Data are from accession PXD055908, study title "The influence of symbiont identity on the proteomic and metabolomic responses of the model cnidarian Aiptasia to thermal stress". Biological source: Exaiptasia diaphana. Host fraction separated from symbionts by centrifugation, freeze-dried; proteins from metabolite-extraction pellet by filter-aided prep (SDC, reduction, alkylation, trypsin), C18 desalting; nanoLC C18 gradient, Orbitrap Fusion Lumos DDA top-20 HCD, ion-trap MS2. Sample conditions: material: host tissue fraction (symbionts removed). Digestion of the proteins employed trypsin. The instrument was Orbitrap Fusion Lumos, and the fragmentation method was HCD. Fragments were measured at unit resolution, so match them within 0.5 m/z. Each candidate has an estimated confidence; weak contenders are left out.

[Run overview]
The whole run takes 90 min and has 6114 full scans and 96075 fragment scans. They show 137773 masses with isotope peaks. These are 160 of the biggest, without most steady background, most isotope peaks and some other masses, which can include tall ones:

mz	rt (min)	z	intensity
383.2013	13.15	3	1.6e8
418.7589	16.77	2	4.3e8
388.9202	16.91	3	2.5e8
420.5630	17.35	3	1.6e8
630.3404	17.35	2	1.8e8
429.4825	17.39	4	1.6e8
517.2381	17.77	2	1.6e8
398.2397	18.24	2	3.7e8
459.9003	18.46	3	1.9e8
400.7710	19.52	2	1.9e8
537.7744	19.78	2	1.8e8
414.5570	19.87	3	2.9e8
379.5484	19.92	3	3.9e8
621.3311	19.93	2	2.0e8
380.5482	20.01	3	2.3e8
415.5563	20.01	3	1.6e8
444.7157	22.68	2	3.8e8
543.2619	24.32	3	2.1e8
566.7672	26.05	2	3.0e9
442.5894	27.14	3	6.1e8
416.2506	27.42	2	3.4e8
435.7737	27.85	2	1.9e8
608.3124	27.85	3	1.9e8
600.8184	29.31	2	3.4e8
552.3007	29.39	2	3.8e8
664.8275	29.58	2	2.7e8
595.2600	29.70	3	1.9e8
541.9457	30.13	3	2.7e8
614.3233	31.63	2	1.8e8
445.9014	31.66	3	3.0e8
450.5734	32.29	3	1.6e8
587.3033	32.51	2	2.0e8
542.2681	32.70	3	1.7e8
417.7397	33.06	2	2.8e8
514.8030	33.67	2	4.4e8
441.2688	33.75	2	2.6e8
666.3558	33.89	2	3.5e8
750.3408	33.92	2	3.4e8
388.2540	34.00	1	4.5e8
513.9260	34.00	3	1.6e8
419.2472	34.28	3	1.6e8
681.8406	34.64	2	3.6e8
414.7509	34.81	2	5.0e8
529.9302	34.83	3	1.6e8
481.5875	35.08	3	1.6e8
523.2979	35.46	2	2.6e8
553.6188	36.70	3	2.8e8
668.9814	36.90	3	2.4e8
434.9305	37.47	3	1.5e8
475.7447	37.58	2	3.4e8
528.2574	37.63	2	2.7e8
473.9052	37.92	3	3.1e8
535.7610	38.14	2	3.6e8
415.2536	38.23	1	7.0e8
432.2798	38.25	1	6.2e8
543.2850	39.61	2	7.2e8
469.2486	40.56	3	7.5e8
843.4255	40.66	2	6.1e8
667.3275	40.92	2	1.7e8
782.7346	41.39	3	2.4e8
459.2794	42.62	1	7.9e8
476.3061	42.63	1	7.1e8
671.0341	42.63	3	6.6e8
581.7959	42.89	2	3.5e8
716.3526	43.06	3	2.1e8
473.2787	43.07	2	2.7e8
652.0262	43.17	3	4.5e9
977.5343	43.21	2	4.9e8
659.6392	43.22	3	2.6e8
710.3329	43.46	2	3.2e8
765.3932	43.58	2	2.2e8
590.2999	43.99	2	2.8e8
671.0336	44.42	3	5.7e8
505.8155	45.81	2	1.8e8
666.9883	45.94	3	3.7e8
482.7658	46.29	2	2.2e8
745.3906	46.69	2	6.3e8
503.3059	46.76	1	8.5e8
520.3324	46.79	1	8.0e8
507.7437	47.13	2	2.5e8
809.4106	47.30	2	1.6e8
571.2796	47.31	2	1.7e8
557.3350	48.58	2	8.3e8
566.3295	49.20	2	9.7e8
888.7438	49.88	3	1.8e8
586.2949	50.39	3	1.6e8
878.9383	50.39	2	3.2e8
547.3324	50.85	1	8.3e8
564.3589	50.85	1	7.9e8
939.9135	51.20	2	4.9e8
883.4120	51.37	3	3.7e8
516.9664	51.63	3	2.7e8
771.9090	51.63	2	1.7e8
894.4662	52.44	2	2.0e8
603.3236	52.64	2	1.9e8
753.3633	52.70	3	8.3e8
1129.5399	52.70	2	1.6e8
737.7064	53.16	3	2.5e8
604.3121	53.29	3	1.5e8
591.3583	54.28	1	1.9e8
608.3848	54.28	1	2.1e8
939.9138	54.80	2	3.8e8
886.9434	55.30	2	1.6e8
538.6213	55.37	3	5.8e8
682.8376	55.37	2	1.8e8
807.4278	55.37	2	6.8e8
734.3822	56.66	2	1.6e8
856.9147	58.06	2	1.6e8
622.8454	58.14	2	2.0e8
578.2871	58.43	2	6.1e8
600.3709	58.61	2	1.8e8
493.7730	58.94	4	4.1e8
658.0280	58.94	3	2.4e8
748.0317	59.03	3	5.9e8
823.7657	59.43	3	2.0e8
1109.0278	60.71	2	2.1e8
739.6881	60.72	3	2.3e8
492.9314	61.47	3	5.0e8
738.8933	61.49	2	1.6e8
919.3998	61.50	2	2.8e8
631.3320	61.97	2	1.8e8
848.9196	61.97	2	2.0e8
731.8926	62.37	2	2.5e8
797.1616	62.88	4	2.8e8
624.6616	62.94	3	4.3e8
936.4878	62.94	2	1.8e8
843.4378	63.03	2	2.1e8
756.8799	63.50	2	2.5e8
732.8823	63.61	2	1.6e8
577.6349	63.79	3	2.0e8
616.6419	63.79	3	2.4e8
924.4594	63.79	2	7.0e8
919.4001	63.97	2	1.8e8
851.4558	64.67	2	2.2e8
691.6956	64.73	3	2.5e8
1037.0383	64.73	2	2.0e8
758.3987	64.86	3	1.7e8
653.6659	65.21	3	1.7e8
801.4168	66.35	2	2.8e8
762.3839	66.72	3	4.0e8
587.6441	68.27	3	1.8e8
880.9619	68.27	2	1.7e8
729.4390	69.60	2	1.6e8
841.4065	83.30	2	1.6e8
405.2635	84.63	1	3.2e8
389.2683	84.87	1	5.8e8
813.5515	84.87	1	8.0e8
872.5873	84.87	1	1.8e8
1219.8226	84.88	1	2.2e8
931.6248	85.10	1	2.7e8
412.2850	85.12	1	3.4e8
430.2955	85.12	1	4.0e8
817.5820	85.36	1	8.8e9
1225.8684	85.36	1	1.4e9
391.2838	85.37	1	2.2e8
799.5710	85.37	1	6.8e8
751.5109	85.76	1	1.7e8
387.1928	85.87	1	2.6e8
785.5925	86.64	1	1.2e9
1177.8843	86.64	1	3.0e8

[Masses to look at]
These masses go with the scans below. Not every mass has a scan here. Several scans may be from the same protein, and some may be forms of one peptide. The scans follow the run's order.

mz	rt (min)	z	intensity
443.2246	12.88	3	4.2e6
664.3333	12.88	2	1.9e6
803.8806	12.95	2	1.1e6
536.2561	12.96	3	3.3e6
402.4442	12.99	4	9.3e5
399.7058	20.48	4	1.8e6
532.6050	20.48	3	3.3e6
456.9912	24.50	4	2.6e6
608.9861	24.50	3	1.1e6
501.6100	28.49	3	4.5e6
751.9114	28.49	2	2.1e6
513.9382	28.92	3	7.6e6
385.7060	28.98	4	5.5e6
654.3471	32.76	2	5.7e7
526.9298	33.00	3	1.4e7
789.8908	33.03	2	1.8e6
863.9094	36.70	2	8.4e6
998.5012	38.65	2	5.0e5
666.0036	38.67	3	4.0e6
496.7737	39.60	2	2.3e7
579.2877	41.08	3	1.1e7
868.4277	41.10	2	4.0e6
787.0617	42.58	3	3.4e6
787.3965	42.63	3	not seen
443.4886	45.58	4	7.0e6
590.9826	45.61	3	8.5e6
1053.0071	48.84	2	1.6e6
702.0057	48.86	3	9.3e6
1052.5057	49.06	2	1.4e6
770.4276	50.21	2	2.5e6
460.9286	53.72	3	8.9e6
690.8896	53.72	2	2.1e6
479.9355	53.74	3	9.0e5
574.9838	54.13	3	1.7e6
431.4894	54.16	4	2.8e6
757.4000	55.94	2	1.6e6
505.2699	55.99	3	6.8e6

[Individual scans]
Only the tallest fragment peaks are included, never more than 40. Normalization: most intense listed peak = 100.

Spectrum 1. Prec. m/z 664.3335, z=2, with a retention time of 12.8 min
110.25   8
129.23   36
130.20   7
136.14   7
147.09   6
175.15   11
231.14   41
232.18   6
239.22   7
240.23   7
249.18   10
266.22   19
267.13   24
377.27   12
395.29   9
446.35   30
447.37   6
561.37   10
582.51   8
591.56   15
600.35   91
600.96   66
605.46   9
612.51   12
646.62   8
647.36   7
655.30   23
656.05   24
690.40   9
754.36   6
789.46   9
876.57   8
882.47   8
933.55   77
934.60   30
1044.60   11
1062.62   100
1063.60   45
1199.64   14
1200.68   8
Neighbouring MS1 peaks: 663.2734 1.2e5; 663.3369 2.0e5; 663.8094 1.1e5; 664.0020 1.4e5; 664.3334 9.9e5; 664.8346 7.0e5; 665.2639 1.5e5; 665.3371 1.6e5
Rank 1: KHEGSVEDLSAR
ID confidence: secure, 99%
Other possibilities: none found
From: Uncharacterized protein (A0A913XCH2)
Explained peaks:
ion	m/z
y1 +R	175.15
y4 +LSA	446.35
y5 +D	561.37
y6 +E	690.40
y7 +V	789.46
y8 +S	876.57
y9 +G	933.55
y10 +E	1062.62
y11 +H	1199.64
y11^2	600.35
b2 +KH	266.22
b3 +E	395.29
b8	882.47
y10-H2O	1044.60
y11-H2O^2	591.56
b2-NH3	249.18
b3-H2O	377.27
prec-H2O^2	655.30
immonium H	110.25
y4 iso1	447.37
y9 iso1	934.60
y10 iso1	1063.60
y11 iso1	1200.68

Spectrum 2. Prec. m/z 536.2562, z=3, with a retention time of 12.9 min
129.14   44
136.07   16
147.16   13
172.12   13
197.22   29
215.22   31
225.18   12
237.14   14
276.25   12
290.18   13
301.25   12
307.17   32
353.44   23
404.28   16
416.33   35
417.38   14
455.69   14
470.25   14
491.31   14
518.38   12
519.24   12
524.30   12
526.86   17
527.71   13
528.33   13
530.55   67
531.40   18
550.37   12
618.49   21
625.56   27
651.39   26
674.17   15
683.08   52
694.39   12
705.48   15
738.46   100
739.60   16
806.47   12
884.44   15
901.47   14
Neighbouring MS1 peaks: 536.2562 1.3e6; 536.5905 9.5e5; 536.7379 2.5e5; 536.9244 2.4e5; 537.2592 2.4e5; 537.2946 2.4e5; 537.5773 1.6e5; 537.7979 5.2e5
Rank 1: ELDGKDEDSSDIRK
ID confidence: secure, 99%
Other possibilities: none found
From: Uncharacterized protein (A0A913XCH2)
Explained peaks:
ion	m/z
y1 +K	147.16
y3 +IR	416.33
y5 +SD	618.49
y6 +S	705.48
y6^2	353.44
y11^2	625.56
y12^2 +D	683.08
y1-H2O	129.14
b2-H2O	225.18
b8-H2O	884.44
a2	215.22
prec-H2O^3	530.55

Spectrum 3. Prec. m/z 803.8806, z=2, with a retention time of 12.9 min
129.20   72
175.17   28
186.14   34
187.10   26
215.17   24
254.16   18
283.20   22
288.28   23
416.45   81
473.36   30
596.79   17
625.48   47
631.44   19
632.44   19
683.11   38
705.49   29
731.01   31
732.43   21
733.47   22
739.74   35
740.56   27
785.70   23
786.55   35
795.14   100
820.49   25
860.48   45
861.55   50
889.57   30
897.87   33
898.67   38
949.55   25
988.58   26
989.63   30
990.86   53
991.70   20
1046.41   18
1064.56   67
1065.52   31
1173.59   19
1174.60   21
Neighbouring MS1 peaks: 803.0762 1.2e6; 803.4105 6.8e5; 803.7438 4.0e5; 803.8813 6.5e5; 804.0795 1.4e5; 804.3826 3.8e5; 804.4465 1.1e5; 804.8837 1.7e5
The same neutral mass as scan 2, in a different charge state and at about the same time. The peaks in common include scan 2's y3, y6, y11^2 and y12^2.
Rank 1: ELDGKDEDSSDIRK
ID confidence: secure, 99%
Other possibilities: none found
From: Uncharacterized protein (A0A913XCH2)
Explained peaks:
ion	m/z
y3 +IRK	416.45
y6 +SSD	705.49
y7 +D	820.49
y8 +E	949.55
y9 +D	1064.56
y11^2 +GK	625.48
y12^2 +D	683.11
y13^2 +L	739.74
b9	989.63
b13^2	731.01
y1-H2O	129.20
b11-H2O	1173.59
a2	215.17
b11-NH3 or y10-H2O	1174.60
prec-H2O^2	795.14
y9 iso1	1065.52

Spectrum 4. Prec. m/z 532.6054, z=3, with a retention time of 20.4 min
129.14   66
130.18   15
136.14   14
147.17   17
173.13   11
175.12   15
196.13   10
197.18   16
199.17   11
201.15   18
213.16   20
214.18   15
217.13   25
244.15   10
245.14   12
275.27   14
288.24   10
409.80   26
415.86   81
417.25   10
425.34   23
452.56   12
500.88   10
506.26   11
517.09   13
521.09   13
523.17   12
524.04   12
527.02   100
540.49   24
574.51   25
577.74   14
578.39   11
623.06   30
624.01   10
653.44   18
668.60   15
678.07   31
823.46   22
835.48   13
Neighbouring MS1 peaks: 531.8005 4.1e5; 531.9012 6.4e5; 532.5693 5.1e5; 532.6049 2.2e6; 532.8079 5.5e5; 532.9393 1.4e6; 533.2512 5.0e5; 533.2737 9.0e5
Rank 1: QIAEKDEEIDHLR
ID confidence: secure, 99%
Other possibilities: none found
From: Uncharacterized protein (A0A913XCH2)
Explained peaks:
ion	m/z
y1 +R	175.12
y2 +L	288.24
y3 +H	425.34
y4 +D	540.49
y5 +I	653.44
y11^2	678.07
y11^3	452.56
prec-H2O^3	527.02

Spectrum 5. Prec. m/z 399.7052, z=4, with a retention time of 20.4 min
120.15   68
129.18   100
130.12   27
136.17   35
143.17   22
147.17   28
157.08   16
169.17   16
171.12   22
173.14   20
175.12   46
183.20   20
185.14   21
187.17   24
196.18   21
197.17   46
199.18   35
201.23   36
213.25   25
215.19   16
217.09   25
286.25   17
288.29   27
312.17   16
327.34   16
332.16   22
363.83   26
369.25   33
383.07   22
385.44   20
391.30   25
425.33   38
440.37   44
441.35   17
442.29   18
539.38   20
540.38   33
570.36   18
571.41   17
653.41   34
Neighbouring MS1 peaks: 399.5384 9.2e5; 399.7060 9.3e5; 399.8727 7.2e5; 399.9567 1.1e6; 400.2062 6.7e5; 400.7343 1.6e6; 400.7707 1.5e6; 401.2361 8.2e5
Same neutral mass as scan 4, in a different charge state and at about the same time. Recurring here: that scan's y1, y2, y3, y4 and y5.
Rank 1: QIAEKDEEIDHLR
ID confidence: secure, 99%
Other possibilities: none found
From: Uncharacterized protein (A0A913XCH2)
Explained peaks:
ion	m/z
y1 +R	175.12
y2 +L	288.29
y3 +H	425.33
y3^2	213.25
y4 +D	540.38
y5 +I	653.41
y5^2	327.34
b4	442.29
b5 +K	570.36

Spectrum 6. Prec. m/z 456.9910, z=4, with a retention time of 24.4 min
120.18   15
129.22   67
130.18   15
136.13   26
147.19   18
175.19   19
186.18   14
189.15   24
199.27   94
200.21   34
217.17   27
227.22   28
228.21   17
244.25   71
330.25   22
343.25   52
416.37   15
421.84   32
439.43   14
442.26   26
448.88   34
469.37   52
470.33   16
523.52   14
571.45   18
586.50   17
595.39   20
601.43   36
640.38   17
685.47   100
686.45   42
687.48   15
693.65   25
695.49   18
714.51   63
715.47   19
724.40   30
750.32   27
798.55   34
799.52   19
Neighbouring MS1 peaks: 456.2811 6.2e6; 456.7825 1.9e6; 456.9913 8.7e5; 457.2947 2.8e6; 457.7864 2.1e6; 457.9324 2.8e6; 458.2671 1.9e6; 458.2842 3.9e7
Rank 1: LNVLEDDLDKTHKER
ID confidence: secure, 99%
Other possibilities: none found
From: Uncharacterized protein (A0A913XCH2)
Explained peaks:
ion	m/z
y1 +R	175.19
y6	798.55
y11^2	693.65
y12^2 +L	750.32
y9^2 or y14^3	571.45

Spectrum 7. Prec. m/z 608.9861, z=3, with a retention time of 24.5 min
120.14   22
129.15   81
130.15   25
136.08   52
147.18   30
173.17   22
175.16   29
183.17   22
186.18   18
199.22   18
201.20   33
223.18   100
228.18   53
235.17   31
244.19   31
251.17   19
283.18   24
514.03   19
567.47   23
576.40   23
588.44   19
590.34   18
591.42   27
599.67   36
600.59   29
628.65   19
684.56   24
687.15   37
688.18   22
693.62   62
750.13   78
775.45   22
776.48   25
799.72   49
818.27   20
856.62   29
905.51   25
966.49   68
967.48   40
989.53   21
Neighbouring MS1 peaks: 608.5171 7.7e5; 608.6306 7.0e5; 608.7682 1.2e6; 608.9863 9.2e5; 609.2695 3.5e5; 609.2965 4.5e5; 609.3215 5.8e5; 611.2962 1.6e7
Same neutral mass as scan 6, at another charge and at about the same time. Recurring here: scan 6's y1, y11^2 and y12^2.
Rank 1: LNVLEDDLDKTHKER
ID confidence: secure, 99%
Other possibilities: none found
From: Uncharacterized protein (A0A913XCH2)
Explained peaks:
ion	m/z
y1 +R	175.16
y8^2	514.03
y11^2 +EDD	693.62
y12^2 +L	750.13
y13^2 +V	799.72
y14^2 +N	856.62
b2 +LN	228.18
b6 or y11-H2O^2	684.56

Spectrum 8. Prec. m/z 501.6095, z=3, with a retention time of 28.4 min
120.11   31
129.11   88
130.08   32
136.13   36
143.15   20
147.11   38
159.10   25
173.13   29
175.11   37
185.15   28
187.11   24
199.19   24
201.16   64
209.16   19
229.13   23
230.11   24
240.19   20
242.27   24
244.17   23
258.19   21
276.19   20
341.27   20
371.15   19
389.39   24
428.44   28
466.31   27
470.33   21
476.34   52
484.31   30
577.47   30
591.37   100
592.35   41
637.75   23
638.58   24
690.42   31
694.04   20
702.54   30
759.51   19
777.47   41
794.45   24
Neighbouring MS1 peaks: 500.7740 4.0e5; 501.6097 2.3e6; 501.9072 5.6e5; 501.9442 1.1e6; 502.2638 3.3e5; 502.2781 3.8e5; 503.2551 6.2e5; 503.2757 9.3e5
Rank 1: VEKLQQSVDSLTR
ID confidence: secure, 99%
Other possibilities: none found
From: Uncharacterized protein (A0A913XCH2)
Explained peaks:
ion	m/z
y1 +R	175.11
y2 +T	276.19
y4 +SL	476.34
y5 +D	591.37
y6 +V	690.42
y7 +S	777.47
y12^2	702.54
b2 +VE	229.13
b4 +KL	470.33
y2-H2O	258.19
a2	201.16
y3 or y7^2	389.39
y5 iso1	592.35

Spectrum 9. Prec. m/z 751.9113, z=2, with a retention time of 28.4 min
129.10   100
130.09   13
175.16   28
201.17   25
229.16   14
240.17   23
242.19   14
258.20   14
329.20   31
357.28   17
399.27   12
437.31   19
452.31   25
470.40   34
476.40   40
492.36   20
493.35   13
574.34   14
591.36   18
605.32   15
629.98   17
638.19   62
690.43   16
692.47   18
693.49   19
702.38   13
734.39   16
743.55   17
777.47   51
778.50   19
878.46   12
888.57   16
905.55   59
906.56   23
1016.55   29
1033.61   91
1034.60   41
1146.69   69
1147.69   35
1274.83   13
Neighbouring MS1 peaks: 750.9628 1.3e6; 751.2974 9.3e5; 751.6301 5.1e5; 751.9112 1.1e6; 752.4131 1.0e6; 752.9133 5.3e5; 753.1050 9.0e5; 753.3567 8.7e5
The same neutral mass as scan 8, in a different charge state and at about the same time. Shared peaks include that scan's b2, b4, y1, y4, y5, y6, y7 and y12^2.
Rank 1: VEKLQQSVDSLTR
ID confidence: secure, 99%
Other possibilities: none found
From: Uncharacterized protein (A0A913XCH2)
Explained peaks:
ion	m/z
y1 +R	175.16
y4 +SLT	476.40
y5 +D	591.36
y6 +V	690.43
y7 +S	777.47
y8 +Q	905.55
y9 +Q	1033.61
y10 +L	1146.69
y11 +K	1274.83
y11^2	638.19
y12^2 +E	702.38
b2 +VE	229.16
b3 +K	357.28
b4 +L	470.40
y2-H2O	258.20
y8-NH3	888.57
y9-NH3	1016.55
y12-H2O^2	693.49
b4-H2O	452.31
a2	201.17
a3	329.20
y7 iso1	778.50
y8 iso1	906.56
y9 iso1	1034.60
y10 iso1	1147.69

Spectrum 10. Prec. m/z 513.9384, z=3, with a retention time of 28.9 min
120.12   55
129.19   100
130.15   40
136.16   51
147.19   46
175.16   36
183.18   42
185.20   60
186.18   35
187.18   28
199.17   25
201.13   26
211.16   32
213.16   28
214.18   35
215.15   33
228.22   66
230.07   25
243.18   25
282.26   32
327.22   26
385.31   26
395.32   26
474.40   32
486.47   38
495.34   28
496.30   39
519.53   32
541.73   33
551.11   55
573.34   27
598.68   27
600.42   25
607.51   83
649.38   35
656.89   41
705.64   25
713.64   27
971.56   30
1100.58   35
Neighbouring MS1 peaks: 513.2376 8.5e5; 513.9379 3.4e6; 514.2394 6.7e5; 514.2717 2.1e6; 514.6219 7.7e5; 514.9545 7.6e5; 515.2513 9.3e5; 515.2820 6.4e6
Relative to scan 7, the neutral mass is about 285.14 Da lighter. Recurring here: that scan's b2. Moved by the same mass, divided by the ion's charge: scan 7's y11^2 to 551.11 (y9^2 here), y12^2 to 607.51 (y10^2 here), y13^2 to 656.89 (y11^2 here), y14^2 to 713.64 (y12^2 here).
Rank 1: LNVLEDDLDKTHK
ID confidence: secure, 99%
Other possibilities: none found
From: Uncharacterized protein (A0A913XCH2)
Explained peaks:
ion	m/z
y1 +K	147.19
y3 +TH	385.31
y8	971.56
y8^2	486.47
y9 +E	1100.58
y9^2	551.11
y10^2 +L	607.51
y11^2 +V	656.89
y12^2 +N	713.64
b2 +LN	228.22
b3 +V	327.22
y1-H2O	129.19
y4-H2O	495.34
y10-H2O^2 or y10-NH3^2	598.68

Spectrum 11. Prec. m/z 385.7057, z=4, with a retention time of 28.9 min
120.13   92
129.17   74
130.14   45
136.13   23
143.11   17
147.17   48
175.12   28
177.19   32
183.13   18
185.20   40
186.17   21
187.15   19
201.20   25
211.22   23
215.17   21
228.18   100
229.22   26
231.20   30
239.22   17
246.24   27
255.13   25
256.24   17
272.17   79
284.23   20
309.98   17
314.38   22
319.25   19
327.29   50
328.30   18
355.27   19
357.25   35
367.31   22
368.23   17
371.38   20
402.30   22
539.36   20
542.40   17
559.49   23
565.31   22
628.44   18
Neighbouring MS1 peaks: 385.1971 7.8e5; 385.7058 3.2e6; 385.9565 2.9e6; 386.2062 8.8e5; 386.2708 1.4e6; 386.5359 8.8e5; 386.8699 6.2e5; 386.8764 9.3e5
The same neutral mass as scan 10, at another charge and at about the same time. Recurring here: that scan's b2, b3 and y1.
Rank 1: LNVLEDDLDKTHK
ID confidence: secure, 99%
Other possibilities: none found
From: Uncharacterized protein (A0A913XCH2)
Explained peaks:
ion	m/z
y1 +K	147.17
y2 +H	284.23
y5 +DKT	628.44
y6^2 +L	371.38
b2 +LN	228.18
b3 +V	327.29
y1-H2O	129.17
b2-NH3	211.22

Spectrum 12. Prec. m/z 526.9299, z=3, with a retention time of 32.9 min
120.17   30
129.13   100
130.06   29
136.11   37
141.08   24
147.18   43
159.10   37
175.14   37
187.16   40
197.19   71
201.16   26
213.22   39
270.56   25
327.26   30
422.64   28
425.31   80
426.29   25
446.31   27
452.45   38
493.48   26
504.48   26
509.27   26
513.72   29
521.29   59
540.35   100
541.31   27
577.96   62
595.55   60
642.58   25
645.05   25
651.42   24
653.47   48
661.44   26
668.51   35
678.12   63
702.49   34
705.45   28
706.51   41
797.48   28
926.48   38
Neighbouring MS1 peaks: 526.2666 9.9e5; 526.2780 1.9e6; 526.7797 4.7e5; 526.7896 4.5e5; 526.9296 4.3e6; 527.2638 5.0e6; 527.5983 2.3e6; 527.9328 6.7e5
Relative to scan 5, this peptide measures about 17.02 Da lighter. Shared peaks include scan 5's y1, y4, y5 and y5^2.
Rank 1: [Gln->pyro-Glu]-QIAEKDEEIDHLR
ID confidence: secure, 99%
Other possibilities: none found
From: Uncharacterized protein (A0A913XCH2)
Explained peaks:
ion	m/z
y1 +R	175.14
y4 +DHL	540.35
y5 +I	653.47
y5^2	327.26
y8^2 +DEE	513.72
y10^2 +EK	642.58
y11^2 +A	678.12
y11^3	452.45
b6	668.51
b7 +E	797.48
b8 +E	926.48
b6-NH3	651.42
a2	197.19
y3^2 or b4^2	213.22
y3 or b4	425.31
b10^2 or y9^2	577.96
prec-H2O^3	521.29
y4 iso1	541.31

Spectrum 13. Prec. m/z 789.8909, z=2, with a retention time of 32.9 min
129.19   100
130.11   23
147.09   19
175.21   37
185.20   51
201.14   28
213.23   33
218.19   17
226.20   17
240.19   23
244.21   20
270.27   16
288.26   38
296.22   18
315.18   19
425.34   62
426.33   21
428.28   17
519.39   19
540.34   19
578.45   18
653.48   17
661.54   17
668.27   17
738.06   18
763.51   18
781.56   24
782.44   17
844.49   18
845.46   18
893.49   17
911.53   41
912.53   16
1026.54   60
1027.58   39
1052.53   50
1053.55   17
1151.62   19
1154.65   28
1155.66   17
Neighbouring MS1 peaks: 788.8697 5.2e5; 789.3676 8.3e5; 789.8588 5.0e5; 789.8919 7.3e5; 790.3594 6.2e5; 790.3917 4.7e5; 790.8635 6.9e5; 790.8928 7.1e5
Same neutral mass as scan 12, in a different charge state and at about the same time. Recurring here: scan 12's b6, y1, y4 and y5.
Rank 1: [Gln->pyro-Glu]-QIAEKDEEIDHLR
ID confidence: secure, 99%
Other possibilities: none found
From: Uncharacterized protein (A0A913XCH2)
Explained peaks:
ion	m/z
y1 +R	175.21
y2 +L	288.26
y3 +H	425.34
y4 +D	540.34
y5 +I	653.48
y6 +E	782.44
y7 +E	911.53
y8 +D	1026.54
y9 +K	1154.65
b3 +[Gln->pyro-Glu]-QIA	296.22
b6 +EKD	668.27
y2-H2O	270.27
y7-H2O	893.49
y3 iso1	426.33
y7 iso1	912.53
y8 iso1	1027.58
y9 iso1	1155.66

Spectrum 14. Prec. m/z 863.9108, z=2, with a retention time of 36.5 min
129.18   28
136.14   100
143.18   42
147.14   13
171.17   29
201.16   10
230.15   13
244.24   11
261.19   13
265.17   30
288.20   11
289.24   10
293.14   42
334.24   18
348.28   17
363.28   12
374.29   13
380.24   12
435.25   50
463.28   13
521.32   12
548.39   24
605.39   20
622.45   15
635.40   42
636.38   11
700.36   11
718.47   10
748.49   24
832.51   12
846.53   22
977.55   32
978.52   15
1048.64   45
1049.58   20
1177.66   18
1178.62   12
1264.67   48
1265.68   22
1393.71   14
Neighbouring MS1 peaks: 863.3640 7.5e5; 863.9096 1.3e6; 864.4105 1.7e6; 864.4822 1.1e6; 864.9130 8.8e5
Rank 1: AVYESEANDLSLSSNK
ID confidence: secure, 99%
Other possibilities: none found
From: Uncharacterized protein (A0A913XCH2)
Explained peaks:
ion	m/z
y1 +K	147.14
y2 +N	261.19
y3 +S	348.28
y4 +S	435.25
y5 +L	548.39
y6 +S	635.40
y7 +L	748.49
y9 +ND	977.55
y10 +A	1048.64
y11 +E	1177.66
y12 +S	1264.67
y13 +E	1393.71
b2 +AV	171.17
b3 +Y	334.24
b4 +E	463.28
y1-H2O	129.18
y2-NH3	244.24
y8-NH3	846.53
a2	143.18
immonium Y	136.14
y6 iso1	636.38
y9 iso1	978.52
y10 iso1	1049.58
y11 iso1	1178.62
y12 iso1	1265.68

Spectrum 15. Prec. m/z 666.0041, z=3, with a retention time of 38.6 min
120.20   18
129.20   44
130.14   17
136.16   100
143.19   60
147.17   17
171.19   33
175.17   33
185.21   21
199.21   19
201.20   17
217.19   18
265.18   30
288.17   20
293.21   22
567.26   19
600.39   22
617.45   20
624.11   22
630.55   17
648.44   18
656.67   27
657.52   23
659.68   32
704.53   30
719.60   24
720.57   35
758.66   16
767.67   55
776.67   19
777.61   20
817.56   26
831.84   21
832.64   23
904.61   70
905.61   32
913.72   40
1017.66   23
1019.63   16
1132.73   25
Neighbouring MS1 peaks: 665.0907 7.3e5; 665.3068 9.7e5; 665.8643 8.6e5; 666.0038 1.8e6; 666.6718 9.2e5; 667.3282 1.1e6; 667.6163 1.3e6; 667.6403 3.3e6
Against scan 14, the neutral mass is about 269.18 Da heavier. The peaks in common include that scan's b2. Moved by the same mass: scan 14's y3 to 617.45 (y5 here), y4 to 704.53 (y6 here), y5 to 817.56 (y7 here), y6 to 904.61 (y8 here), y7 to 1017.66 (y9 here).
Rank 1: AVYESEANDLSLSSNKLR
ID confidence: secure, 99%
Other possibilities: none found
From: Uncharacterized protein (A0A913XCH2)
Explained peaks:
ion	m/z
y1 +R	175.17
y2 +L	288.17
y5 +SNK	617.45
y6 +S	704.53
y7 +L	817.56
y8 +S	904.61
y9 +L	1017.66
y10 +D	1132.73
y10^2	567.26
y11^2 +N	624.11
y12^2 +A	659.68
y14^2 +SE	767.67
y15^2 +E	831.84
y16^2 +Y	913.72
b2 +AV	171.19
y5-NH3	600.39
y14-H2O^2	758.66
a2	143.19
immonium Y	136.16
y8 iso1	905.61

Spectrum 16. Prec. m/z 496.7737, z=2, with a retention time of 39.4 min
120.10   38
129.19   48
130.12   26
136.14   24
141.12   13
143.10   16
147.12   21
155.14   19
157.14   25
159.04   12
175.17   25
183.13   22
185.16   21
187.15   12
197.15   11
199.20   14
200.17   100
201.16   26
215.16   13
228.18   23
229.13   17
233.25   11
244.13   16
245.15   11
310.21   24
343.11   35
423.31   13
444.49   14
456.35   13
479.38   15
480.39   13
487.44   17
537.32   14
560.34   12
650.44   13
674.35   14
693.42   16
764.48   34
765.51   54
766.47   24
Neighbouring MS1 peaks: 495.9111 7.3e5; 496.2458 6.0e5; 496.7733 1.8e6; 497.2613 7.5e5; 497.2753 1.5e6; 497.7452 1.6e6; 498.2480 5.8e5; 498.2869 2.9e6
Rank 1: NIDINIYK
ID confidence: secure, 99%
Other possibilities: none found
From: Uncharacterized protein (A0A913XCH2)
Explained peaks:
ion	m/z
y1 +K	147.12
y2 +Y	310.21
y3 +I	423.31
y4 +N	537.32
y5 +I	650.44
y6 +D	765.51
b2 +NI	228.18
b3 +D	343.11
b4 +I	456.35
y1-H2O	129.19
a2	200.17
immonium Y	136.14
y6 iso1	766.47

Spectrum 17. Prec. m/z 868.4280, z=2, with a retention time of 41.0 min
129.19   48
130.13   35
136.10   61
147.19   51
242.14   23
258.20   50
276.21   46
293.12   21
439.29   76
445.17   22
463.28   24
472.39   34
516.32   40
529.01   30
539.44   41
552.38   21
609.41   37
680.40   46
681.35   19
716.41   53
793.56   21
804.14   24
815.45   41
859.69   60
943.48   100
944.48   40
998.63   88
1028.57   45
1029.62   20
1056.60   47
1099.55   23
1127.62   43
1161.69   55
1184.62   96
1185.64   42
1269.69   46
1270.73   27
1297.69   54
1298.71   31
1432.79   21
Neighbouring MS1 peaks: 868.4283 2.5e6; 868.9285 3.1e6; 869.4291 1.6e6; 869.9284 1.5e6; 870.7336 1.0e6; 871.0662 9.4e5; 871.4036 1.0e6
Rank 1: ERDDAEVQIAGLYEK
ID confidence: secure, 99%
Other possibilities: none found
From: Uncharacterized protein (A0A913XCH2)
Explained peaks:
ion	m/z
y1 +K	147.19
y2 +E	276.21
y3 +Y	439.29
y4 +L	552.38
y5 +G	609.41
y6 +A	680.40
y7 +I	793.56
y14^2	804.14
b4	516.32
b6 +AE	716.41
b7 +V	815.45
b8 +Q	943.48
b8^2	472.39
b9 +I	1056.60
b9^2	529.01
b10 +A	1127.62
b11 +G	1184.62
b12 +L	1297.69
y1-H2O	129.19
b8-H2O^2	463.28
a2	258.20
a10	1099.55
y13-H2O or a13	1432.79
prec-H2O^2	859.69
immonium Y	136.10
y6 iso1	681.35
b8 iso1	944.48
b11 iso1	1185.64
b12 iso1	1298.71

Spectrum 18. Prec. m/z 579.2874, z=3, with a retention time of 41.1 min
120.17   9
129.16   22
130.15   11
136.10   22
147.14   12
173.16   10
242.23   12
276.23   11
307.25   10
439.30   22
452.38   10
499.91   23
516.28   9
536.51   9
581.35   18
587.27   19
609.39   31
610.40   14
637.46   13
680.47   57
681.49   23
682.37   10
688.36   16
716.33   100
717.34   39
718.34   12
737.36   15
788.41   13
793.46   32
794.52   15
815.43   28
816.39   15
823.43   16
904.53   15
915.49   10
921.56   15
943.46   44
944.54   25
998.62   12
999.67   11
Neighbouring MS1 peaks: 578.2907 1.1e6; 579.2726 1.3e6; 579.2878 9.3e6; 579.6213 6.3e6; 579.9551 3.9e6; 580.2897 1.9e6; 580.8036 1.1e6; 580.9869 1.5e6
The same neutral mass as scan 17, at another charge and at about the same time. The peaks in common include that scan's b7, b8, y1, y2, y3, y5, y6 and y7.
Rank 1: ERDDAEVQIAGLYEK
ID confidence: secure, 98%
Other possibilities: none found
From: Uncharacterized protein (A0A913XCH2)
Explained peaks:
ion	m/z
y1 +K	147.14
y2 +E	276.23
y3 +Y	439.30
y5 +GL	609.39
y6 +A	680.47
y7 +I	793.46
y8 +Q	921.56
y14^3	536.51
b4	516.28
b5 +A	587.27
b6 +E	716.33
b7 +V	815.43
b8 +Q	943.46
y1-H2O	129.16
y8-NH3	904.53
y8-H2O^2	452.38
a6	688.36
immonium Y	136.10
y5 iso1	610.40
y6 iso1	681.49
b6 iso1	717.34
y7 iso1	794.52
b7 iso1	816.39
b8 iso1	944.54

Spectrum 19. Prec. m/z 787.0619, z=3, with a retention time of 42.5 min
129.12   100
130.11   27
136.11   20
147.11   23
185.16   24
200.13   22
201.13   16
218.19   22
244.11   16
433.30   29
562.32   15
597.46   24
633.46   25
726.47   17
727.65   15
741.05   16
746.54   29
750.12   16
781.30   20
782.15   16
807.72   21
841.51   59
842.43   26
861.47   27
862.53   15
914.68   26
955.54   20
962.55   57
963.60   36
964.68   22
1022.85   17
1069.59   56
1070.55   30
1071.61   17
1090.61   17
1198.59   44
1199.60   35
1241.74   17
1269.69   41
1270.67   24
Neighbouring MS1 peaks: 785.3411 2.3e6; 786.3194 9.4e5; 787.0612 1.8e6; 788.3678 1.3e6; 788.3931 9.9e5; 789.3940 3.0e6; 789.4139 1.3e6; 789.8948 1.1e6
Rank 1: VRNLNEDIDEAKTDLAESQAK
ID confidence: secure, 99%
Other possibilities: none found
From: Uncharacterized protein (A0A913XCH2)
Explained peaks:
ion	m/z
y1 +K	147.11
y2 +A	218.19
y4 +SQ	433.30
y5 +E	562.32
y6 +A	633.46
y7 +L	746.54
y8 +D	861.47
y9 +T	962.55
y10 +K	1090.61
b5	597.46
b6 +E	726.47
b7 +D	841.51
b9 +ID	1069.59
b10 +E	1198.59
b11 +A	1269.69
b13^2 +KT	750.12
b14^2 +D	807.72
y2-H2O	200.13
b13-H2O^2	741.05
prec-H2O^3	781.30
b7 iso1	842.43
y8 iso1	862.53
y9 iso1	963.60
b9 iso1	1070.55
b10 iso1	1199.60
b11 iso1	1270.67

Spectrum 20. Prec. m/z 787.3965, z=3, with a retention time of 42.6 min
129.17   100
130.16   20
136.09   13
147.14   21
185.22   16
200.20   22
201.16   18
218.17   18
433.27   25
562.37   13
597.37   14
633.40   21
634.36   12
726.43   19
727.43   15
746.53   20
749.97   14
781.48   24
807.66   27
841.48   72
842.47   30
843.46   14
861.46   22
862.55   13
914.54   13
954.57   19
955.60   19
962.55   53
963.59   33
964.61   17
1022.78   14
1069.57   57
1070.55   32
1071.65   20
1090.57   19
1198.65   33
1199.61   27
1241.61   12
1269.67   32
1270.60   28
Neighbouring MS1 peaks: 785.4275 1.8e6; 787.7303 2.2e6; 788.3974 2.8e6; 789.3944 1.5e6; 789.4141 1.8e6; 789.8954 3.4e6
Rank 1: VRNLNEDIDEAKTDLAESQAK at M+1
ID confidence: secure, 99%
Other possibilities: none found
From: Uncharacterized protein (A0A913XCH2)
Explained peaks:
ion	m/z
y1 +K	147.14
y2 +A	218.17
y4 +SQ	433.27
y5 +E	562.37
y6 +A	633.40
y7 +L	746.53
y8 +D	861.46
y9 +T	962.55
y10 +K	1090.57
b5	597.37
b6 +E	726.43
b7 +D	841.48
b8 +I	954.57
b9 +D	1069.57
b10 +E	1198.65
b11 +A	1269.67
b13^2 +KT	749.97
b14^2 +D	807.66
y2-H2O	200.20
prec-H2O^3	781.48
b7 iso1	842.47
y8 iso1	862.55
y9 iso1	963.59
b9 iso1	1070.55
b10 iso1	1199.61
b11 iso1	1270.60

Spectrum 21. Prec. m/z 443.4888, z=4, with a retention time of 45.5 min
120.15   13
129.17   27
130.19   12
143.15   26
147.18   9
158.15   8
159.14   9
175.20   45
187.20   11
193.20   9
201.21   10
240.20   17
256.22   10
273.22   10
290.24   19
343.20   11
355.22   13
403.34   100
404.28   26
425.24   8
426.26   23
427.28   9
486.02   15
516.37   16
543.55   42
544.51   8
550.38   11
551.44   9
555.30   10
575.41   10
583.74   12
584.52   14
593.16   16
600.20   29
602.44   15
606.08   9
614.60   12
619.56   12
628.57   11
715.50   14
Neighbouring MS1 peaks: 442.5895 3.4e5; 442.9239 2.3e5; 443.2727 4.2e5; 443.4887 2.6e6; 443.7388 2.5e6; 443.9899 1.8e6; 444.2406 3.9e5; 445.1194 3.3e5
Rank 1: EKDAEIDRLNAILDR
ID confidence: secure, 99%
Other possibilities: none found
From: Uncharacterized protein (A0A913XCH2)
Explained peaks:
ion	m/z
y1 +R	175.20
y2 +D	290.24
y3 +L	403.34
y4 +I	516.37
y8^2	486.02
y9^2 +D	543.55
y10^2 +I	600.20
b3^2 +EKD	187.20
b10^2	593.16
b11^2 +A	628.57
y1-NH3	158.15
y2-NH3	273.22
b2-H2O	240.20
b3-H2O	355.22
b4-H2O	426.26
b5-H2O	555.30
b11-H2O^2	619.56
y3 iso1	404.28
b4-H2O iso1	427.28

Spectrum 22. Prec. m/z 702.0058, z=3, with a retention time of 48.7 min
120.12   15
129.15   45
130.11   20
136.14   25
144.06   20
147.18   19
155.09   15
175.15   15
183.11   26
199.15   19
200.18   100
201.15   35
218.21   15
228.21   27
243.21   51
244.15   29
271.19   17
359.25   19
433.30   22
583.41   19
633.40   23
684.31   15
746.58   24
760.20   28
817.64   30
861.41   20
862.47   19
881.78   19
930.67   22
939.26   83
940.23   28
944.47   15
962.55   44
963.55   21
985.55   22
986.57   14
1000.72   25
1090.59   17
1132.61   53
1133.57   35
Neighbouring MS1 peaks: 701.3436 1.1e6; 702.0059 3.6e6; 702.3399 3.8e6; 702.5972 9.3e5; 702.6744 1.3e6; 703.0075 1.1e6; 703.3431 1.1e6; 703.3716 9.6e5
Against scan 19, the neutral mass is about 255.17 Da lighter. Shared peaks include that scan's y1, y2, y4, y6, y7, y8, y9 and y10.
Rank 1: NLNEDIDEAKTDLAESQAK
ID confidence: secure, 99%
Other possibilities: none found
From: Uncharacterized protein (A0A913XCH2)
Explained peaks:
ion	m/z
y1 +K	147.18
y2 +A	218.21
y4 +SQ	433.30
y6 +AE	633.40
y7 +L	746.58
y8 +D	861.41
y9 +T	962.55
y10 +K	1090.59
y14^2	760.20
y15^2 +D	817.64
y17^2 +NE	939.26
b2 +NL	228.21
y1-H2O	129.15
a2 or y2-H2O	200.18
y9 iso1	963.55

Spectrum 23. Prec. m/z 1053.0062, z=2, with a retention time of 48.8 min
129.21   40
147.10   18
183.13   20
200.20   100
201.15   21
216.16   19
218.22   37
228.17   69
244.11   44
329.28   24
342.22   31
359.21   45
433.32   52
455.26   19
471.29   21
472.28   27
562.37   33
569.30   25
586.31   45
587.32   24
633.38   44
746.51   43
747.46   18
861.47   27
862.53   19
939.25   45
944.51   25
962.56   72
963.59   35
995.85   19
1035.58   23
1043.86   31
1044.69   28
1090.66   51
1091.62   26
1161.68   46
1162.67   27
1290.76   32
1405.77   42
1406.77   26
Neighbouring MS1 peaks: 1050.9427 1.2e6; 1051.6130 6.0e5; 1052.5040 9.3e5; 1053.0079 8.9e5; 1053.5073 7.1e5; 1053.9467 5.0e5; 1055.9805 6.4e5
Rank 1: NLNEDIDEAKTDLAESQAK at M+1
ID confidence: secure, 99%
Other possibilities: none found
From: Uncharacterized protein (A0A913XCH2)
Explained peaks:
ion	m/z
y1 +K	147.10
y2 +A	218.22
y4 +SQ	433.32
y5 +E	562.37
y6 +A	633.38
y7 +L	746.51
y8 +D	861.47
y9 +T	962.56
y10 +K	1090.66
y11 +A	1161.68
y12 +E	1290.76
y13 +D	1405.77
y17^2	939.25
y18^2 +L	995.85
b2 +NL	228.17
b3 +N	342.22
b4 +E	471.29
b5 +D	586.31
y1-H2O	129.21
y3-NH3	329.28
y9-H2O	944.51
b5-NH3	569.30
a2	200.20
prec-H2O^2	1043.86
y7 iso1	747.46
y8 iso1	862.53
y9 iso1	963.59
y10 iso1	1091.62
y11 iso1	1162.67
y13 iso1	1406.77

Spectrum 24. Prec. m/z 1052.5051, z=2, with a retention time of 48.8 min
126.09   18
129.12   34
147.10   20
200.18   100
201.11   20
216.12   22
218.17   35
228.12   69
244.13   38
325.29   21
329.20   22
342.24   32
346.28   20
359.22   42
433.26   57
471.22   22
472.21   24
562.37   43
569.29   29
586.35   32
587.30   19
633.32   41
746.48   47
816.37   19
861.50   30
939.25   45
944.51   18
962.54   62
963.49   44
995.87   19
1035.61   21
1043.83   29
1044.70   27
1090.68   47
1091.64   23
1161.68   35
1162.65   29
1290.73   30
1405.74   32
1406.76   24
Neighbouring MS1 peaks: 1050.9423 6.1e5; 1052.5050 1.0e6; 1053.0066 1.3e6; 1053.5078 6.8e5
The same neutral mass as scan 22, in a different charge state and at about the same time. Shared peaks include that scan's y2, y4, y6, y7, y8, y9, y10 and y17^2.
Rank 1: NLNEDIDEAKTDLAESQAK
ID confidence: secure, 99%
Other possibilities: none found
From: Uncharacterized protein (A0A913XCH2)
Explained peaks:
ion	m/z
y1 +K	147.10
y2 +A	218.17
y3 +Q	346.28
y4 +S	433.26
y5 +E	562.37
y6 +A	633.32
y7 +L	746.48
y8 +D	861.50
y9 +T	962.54
y10 +K	1090.68
y11 +A	1161.68
y12 +E	1290.73
y13 +D	1405.74
y17^2	939.25
y18^2 +L	995.87
b2 +NL	228.12
b3 +N	342.24
b4 +E	471.22
b5 +D	586.35
y1-H2O	129.12
y3-NH3	329.20
y9-H2O	944.51
b3-NH3	325.29
b5-NH3	569.29
a2	200.18
prec-H2O^2	1043.83
y9 iso1	963.49
y10 iso1	1091.64
y11 iso1	1162.65
y13 iso1	1406.76

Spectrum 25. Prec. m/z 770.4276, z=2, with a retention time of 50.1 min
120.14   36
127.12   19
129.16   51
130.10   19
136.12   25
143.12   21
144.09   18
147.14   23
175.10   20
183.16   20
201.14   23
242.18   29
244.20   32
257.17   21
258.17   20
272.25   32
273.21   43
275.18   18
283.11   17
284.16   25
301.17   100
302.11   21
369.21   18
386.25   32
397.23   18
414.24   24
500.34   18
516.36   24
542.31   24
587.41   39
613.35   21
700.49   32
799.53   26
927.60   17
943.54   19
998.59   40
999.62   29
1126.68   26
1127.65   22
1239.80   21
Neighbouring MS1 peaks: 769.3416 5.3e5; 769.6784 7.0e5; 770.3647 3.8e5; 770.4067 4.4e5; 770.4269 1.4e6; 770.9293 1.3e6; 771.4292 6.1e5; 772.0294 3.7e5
Rank 1: [Carbamidomethyl]-NELQAQVLALQQK
ID confidence: uncertain, 40%
Other possibilities: NE[Carbamidomethyl]LQAQVLALQQK (outside chance, 25%); other (outside chance, 35%)
Too few site-determining ions to place the modification firmly.
From: Uncharacterized protein (A0A913XCH2), if the peptide is right
Explained peaks under the best match:
ion	m/z
y1 +K	147.14
y2 +Q	275.18
y4 +LQ	516.36
y5 +A	587.41
y6 +L	700.49
y7 +V	799.53
y8 +Q	927.60
y9 +A	998.59
y10 +Q	1126.68
y11 +L	1239.80
b2 +[Carbamidomethyl]-NE	301.17
b3 +L	414.24
b4 +Q	542.31
b5 +A	613.35
y1-H2O	129.16
y2-H2O	257.17
b2-H2O	283.11
b2-NH3	284.16
b3-NH3	397.23
a2	273.21
a3	386.25
y9 iso1	999.62
y10 iso1	1127.65

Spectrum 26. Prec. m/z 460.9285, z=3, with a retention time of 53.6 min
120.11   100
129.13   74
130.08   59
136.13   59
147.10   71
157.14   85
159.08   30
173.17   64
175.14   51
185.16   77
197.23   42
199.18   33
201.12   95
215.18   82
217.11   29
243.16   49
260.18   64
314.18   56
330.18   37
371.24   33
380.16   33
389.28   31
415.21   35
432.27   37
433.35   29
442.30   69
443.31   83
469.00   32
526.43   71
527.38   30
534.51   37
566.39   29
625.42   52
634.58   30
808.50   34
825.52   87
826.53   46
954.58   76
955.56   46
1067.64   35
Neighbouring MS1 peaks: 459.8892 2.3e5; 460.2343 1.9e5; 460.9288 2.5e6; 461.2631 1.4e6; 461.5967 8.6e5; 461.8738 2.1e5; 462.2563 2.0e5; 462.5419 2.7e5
Rank 1: IAELESLVHELK
ID confidence: secure, 99%
Other possibilities: none found
From: Uncharacterized protein (A0A913XCH2)
Explained peaks:
ion	m/z
y1 +K	147.10
y2 +L	260.18
y3 +E	389.28
y4 +H	526.43
y5 +V	625.42
y7 +SL	825.52
y8 +E	954.58
y9 +L	1067.64
y9^2	534.51
y11^2 +AE	634.58
b2 +IA	185.16
b3 +E	314.18
y1-H2O	129.13
a2	157.14
y4 iso1	527.38
y7 iso1	826.53
y8 iso1	955.56

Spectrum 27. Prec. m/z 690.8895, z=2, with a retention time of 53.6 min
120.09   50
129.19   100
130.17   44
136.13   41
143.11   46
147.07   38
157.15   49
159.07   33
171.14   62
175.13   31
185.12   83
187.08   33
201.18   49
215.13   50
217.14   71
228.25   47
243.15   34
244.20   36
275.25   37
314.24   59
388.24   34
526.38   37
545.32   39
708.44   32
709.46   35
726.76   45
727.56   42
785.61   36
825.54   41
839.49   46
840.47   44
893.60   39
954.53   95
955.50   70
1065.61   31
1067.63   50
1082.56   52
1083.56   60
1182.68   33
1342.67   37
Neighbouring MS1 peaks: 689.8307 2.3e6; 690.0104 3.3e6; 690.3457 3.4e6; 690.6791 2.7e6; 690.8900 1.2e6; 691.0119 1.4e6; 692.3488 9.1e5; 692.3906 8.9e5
The same neutral mass as scan 26, in a different charge state and at about the same time. The peaks in common include that scan's b2, b3, y1, y4, y7, y8 and y9.
Rank 1: IAELESLVHELK
ID confidence: secure, 99%
Other possibilities: none found
From: Uncharacterized protein (A0A913XCH2)
Explained peaks:
ion	m/z
y1 +K	147.07
y4 +HEL	526.38
y7 +SLV	825.54
y8 +E	954.53
y9 +L	1067.63
b2 +IA	185.12
b3 +E	314.24
y1-H2O	129.19
a2	157.15
y8 iso1	955.50

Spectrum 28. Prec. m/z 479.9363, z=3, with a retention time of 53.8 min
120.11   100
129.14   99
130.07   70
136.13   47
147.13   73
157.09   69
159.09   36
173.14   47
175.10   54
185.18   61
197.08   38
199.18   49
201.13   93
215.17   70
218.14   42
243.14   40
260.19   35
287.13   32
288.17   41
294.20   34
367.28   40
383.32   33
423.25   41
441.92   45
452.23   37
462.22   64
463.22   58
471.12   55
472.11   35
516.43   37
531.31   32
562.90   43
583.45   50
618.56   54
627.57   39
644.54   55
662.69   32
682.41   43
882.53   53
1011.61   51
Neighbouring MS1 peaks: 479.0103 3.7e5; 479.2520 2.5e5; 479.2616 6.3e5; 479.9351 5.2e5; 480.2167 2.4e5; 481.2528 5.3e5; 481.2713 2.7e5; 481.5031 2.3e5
Relative to scan 27, this peptide measures about 57.02 Da heavier. The peaks in common include scan 27's b2 and y1. Shifted by that mass: that scan's y4 to 583.45, y7 to 882.53, y8 to 1011.61.
Rank 1: IAELESLVH[Carbamidomethyl]ELK
ID confidence: favoured, 65%
Other possibilities: IAELESLVHE[Carbamidomethyl]LK (outside chance, 10%); other (outside chance, 25%)
Too few site-determining ions to place the modification firmly.
From: Uncharacterized protein (A0A913XCH2), if the peptide is right
Explained peaks under the best match:
ion	m/z
y1 +K	147.13
y2 +L	260.19
y4 +H[Carbamidomethyl]E	583.45
y5 +V	682.41
y7 +SL	882.53
y7^2	441.92
y8 +E	1011.61
y9^2 +L	562.90
y10^2 +E	627.57
b2 +IA	185.18
y1-H2O	129.14
a2	157.09

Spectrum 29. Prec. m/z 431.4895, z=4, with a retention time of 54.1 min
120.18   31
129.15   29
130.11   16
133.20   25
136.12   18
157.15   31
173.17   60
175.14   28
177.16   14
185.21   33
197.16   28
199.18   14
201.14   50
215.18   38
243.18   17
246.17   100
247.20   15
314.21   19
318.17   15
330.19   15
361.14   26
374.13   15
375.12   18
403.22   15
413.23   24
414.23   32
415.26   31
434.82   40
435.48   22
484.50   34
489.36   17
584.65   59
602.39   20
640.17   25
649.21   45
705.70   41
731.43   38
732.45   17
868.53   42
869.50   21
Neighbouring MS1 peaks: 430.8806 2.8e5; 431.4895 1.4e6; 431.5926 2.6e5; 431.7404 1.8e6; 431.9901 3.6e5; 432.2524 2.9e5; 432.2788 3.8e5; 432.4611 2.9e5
Compared with scan 27, this peptide measures about 342.16 Da heavier. Shared peaks include scan 27's b2 and b3. Moved by the same mass: that scan's y1 to 489.36 (y4 here), y4 to 868.53 (y7 here).
Rank 1: IAELESLVHELKDAR
ID confidence: secure, 99%
Other possibilities: none found
From: Uncharacterized protein (A0A913XCH2)
Explained peaks:
ion	m/z
y1 +R	175.14
y2 +A	246.17
y3 +D	361.14
y4 +K	489.36
y5 +L	602.39
y6 +E	731.43
y7 +H	868.53
y7^2	434.82
y8^2 +V	484.50
y10^2 +SL	584.65
y11^2 +E	649.21
y12^2 +L	705.70
b2 +IA	185.21
b3 +E	314.21
a2 or y1-H2O	157.15
y6 iso1	732.45
y7 iso1	869.50

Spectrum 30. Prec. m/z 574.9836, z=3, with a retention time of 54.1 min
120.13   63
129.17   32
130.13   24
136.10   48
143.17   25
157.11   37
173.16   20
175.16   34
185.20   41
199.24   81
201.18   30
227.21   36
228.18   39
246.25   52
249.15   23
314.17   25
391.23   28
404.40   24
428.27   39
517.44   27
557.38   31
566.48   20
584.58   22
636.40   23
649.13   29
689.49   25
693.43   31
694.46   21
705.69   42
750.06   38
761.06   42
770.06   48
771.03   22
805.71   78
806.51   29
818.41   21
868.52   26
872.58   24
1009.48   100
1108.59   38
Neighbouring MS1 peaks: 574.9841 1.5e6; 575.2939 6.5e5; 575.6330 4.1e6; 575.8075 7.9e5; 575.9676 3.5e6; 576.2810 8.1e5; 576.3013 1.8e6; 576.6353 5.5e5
The same neutral mass as scan 29, at another charge and at about the same time. Recurring here: that scan's b2, b3, y1, y2, y7, y10^2, y11^2 and y12^2.
Rank 1: IAELESLVHELKDAR
ID confidence: secure, 99%
Other possibilities: none found
From: Uncharacterized protein (A0A913XCH2)
Explained peaks:
ion	m/z
y1 +R	175.16
y2 +A	246.25
y7	868.52
y10^2 +SLV	584.58
y11^2 +E	649.13
y12^2 +L	705.69
y13^2 +E	770.06
y14^2 +A	805.71
b2 +IA	185.20
b3 +E	314.17
b8^2	428.27
b14^3	517.44
y2-H2O	228.18
a2 or y1-H2O	157.11

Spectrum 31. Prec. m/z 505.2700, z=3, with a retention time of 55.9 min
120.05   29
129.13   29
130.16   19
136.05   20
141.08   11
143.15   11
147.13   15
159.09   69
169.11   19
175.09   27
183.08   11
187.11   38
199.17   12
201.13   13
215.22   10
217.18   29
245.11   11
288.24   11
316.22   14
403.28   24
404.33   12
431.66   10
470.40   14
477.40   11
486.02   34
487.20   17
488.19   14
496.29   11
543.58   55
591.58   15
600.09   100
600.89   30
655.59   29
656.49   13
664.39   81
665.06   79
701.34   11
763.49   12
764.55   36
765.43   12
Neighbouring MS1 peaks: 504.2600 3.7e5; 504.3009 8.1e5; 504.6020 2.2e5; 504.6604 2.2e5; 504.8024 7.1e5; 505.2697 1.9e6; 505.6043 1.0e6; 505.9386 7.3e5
Compared with scan 21, this peptide measures about 257.14 Da lighter. The peaks in common include scan 21's y1, y3, y8^2, y9^2 and y10^2.
Rank 1: DAEIDRLNAILDR
ID confidence: secure, 99%
Other possibilities: none found
From: Uncharacterized protein (A0A913XCH2)
Explained peaks:
ion	m/z
y1 +R	175.09
y3 +LD	403.28
y6 +NAI	701.34
y8^2 +RL	486.02
y9^2 +D	543.58
y10^2 +I	600.09
y11^2 +E	664.39
b2 +DA	187.11
b3 +E	316.22
b2-H2O	169.11
a2	159.09
a3	288.24

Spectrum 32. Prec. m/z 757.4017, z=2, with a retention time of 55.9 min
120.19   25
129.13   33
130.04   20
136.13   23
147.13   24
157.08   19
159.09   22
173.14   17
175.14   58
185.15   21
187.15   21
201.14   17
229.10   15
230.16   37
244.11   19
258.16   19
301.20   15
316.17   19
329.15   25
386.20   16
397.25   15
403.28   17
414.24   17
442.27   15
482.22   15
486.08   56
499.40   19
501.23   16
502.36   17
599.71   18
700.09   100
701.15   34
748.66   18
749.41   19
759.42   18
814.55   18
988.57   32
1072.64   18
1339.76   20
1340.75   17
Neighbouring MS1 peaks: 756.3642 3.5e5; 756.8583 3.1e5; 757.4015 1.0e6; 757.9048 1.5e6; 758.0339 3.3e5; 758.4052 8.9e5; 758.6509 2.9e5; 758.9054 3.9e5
Same neutral mass as scan 31, at another charge and at about the same time. The peaks in common include scan 31's b2, b3, y1, y3 and y8^2.
Rank 1: DAEIDRLNAILDR
ID confidence: secure, 99%
Other possibilities: none found
From: Uncharacterized protein (A0A913XCH2)
Explained peaks:
ion	m/z
y1 +R	175.14
y3 +LD	403.28
y7	814.55
y8^2 +R	486.08
y12^2	700.09
b2 +DA	187.15
b3 +E	316.17
b12	1339.76
y1-H2O	157.08
y3-NH3	386.20
y4-NH3	499.40
a2	159.09
prec-H2O^2	748.66
b12 iso1	1340.75

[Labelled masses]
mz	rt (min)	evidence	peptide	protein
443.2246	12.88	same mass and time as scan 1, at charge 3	KHEGSVEDLSAR	Uncharacterized protein (A0A913XCH2)
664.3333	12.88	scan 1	KHEGSVEDLSAR	Uncharacterized protein (A0A913XCH2)
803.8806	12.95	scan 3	ELDGKDEDSSDIRK	Uncharacterized protein (A0A913XCH2)
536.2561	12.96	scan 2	ELDGKDEDSSDIRK	Uncharacterized protein (A0A913XCH2)
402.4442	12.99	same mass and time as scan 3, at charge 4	ELDGKDEDSSDIRK	Uncharacterized protein (A0A913XCH2)
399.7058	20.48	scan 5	QIAEKDEEIDHLR	Uncharacterized protein (A0A913XCH2)
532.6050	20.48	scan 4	QIAEKDEEIDHLR	Uncharacterized protein (A0A913XCH2)
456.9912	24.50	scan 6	LNVLEDDLDKTHKER	Uncharacterized protein (A0A913XCH2)
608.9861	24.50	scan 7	LNVLEDDLDKTHKER	Uncharacterized protein (A0A913XCH2)
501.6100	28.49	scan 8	VEKLQQSVDSLTR	Uncharacterized protein (A0A913XCH2)
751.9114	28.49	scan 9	VEKLQQSVDSLTR	Uncharacterized protein (A0A913XCH2)
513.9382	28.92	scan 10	LNVLEDDLDKTHK	Uncharacterized protein (A0A913XCH2)
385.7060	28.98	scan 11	LNVLEDDLDKTHK	Uncharacterized protein (A0A913XCH2)
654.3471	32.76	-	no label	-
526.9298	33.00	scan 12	[Gln->pyro-Glu]-QIAEKDEEIDHLR	Uncharacterized protein (A0A913XCH2)
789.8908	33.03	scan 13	[Gln->pyro-Glu]-QIAEKDEEIDHLR	Uncharacterized protein (A0A913XCH2)
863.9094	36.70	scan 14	AVYESEANDLSLSSNK	Uncharacterized protein (A0A913XCH2)
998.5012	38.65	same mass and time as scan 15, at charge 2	AVYESEANDLSLSSNKLR	Uncharacterized protein (A0A913XCH2)
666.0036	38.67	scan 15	AVYESEANDLSLSSNKLR	Uncharacterized protein (A0A913XCH2)
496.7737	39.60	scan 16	NIDINIYK	Uncharacterized protein (A0A913XCH2)
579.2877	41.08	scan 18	ERDDAEVQIAGLYEK	Uncharacterized protein (A0A913XCH2)
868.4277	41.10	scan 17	ERDDAEVQIAGLYEK	Uncharacterized protein (A0A913XCH2)
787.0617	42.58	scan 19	VRNLNEDIDEAKTDLAESQAK	Uncharacterized protein (A0A913XCH2)
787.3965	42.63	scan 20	VRNLNEDIDEAKTDLAESQAK at M+1	Uncharacterized protein (A0A913XCH2)
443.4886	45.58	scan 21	EKDAEIDRLNAILDR	Uncharacterized protein (A0A913XCH2)
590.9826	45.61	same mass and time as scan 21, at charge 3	EKDAEIDRLNAILDR	Uncharacterized protein (A0A913XCH2)
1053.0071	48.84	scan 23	NLNEDIDEAKTDLAESQAK at M+1	Uncharacterized protein (A0A913XCH2)
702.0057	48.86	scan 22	NLNEDIDEAKTDLAESQAK	Uncharacterized protein (A0A913XCH2)
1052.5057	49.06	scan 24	NLNEDIDEAKTDLAESQAK	Uncharacterized protein (A0A913XCH2)
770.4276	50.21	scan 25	[Carbamidomethyl]-NELQAQVLALQQK (only a guess)	Uncharacterized protein (A0A913XCH2), if the peptide is right
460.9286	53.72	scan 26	IAELESLVHELK	Uncharacterized protein (A0A913XCH2)
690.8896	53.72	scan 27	IAELESLVHELK	Uncharacterized protein (A0A913XCH2)
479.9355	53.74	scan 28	IAELESLVH[Carbamidomethyl]ELK (uncertain)	Uncharacterized protein (A0A913XCH2), if the peptide is right
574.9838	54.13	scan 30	IAELESLVHELKDAR	Uncharacterized protein (A0A913XCH2)
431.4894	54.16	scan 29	IAELESLVHELKDAR	Uncharacterized protein (A0A913XCH2)
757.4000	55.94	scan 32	DAEIDRLNAILDR	Uncharacterized protein (A0A913XCH2)
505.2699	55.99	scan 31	DAEIDRLNAILDR	Uncharacterized protein (A0A913XCH2)

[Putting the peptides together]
- Scans 1, 2, 3, 4, 5, 6, 7, 8, 9, 10, 11, 12, 13, 14, 15, 16, 17, 18, 19, 20, 21, 22, 23, 24, 26, 27, 29, 30, 31 and 32: 16 peptides of Uncharacterized protein (A0A913XCH2). These scans cover residues 685-717, 740-752, 755-775, 792-806, 810-824, 843-850, 899-912, 949-961, 1007-1018 and 1061-1075 of its 3012 residues. Scans 25 and 28 may belong here too.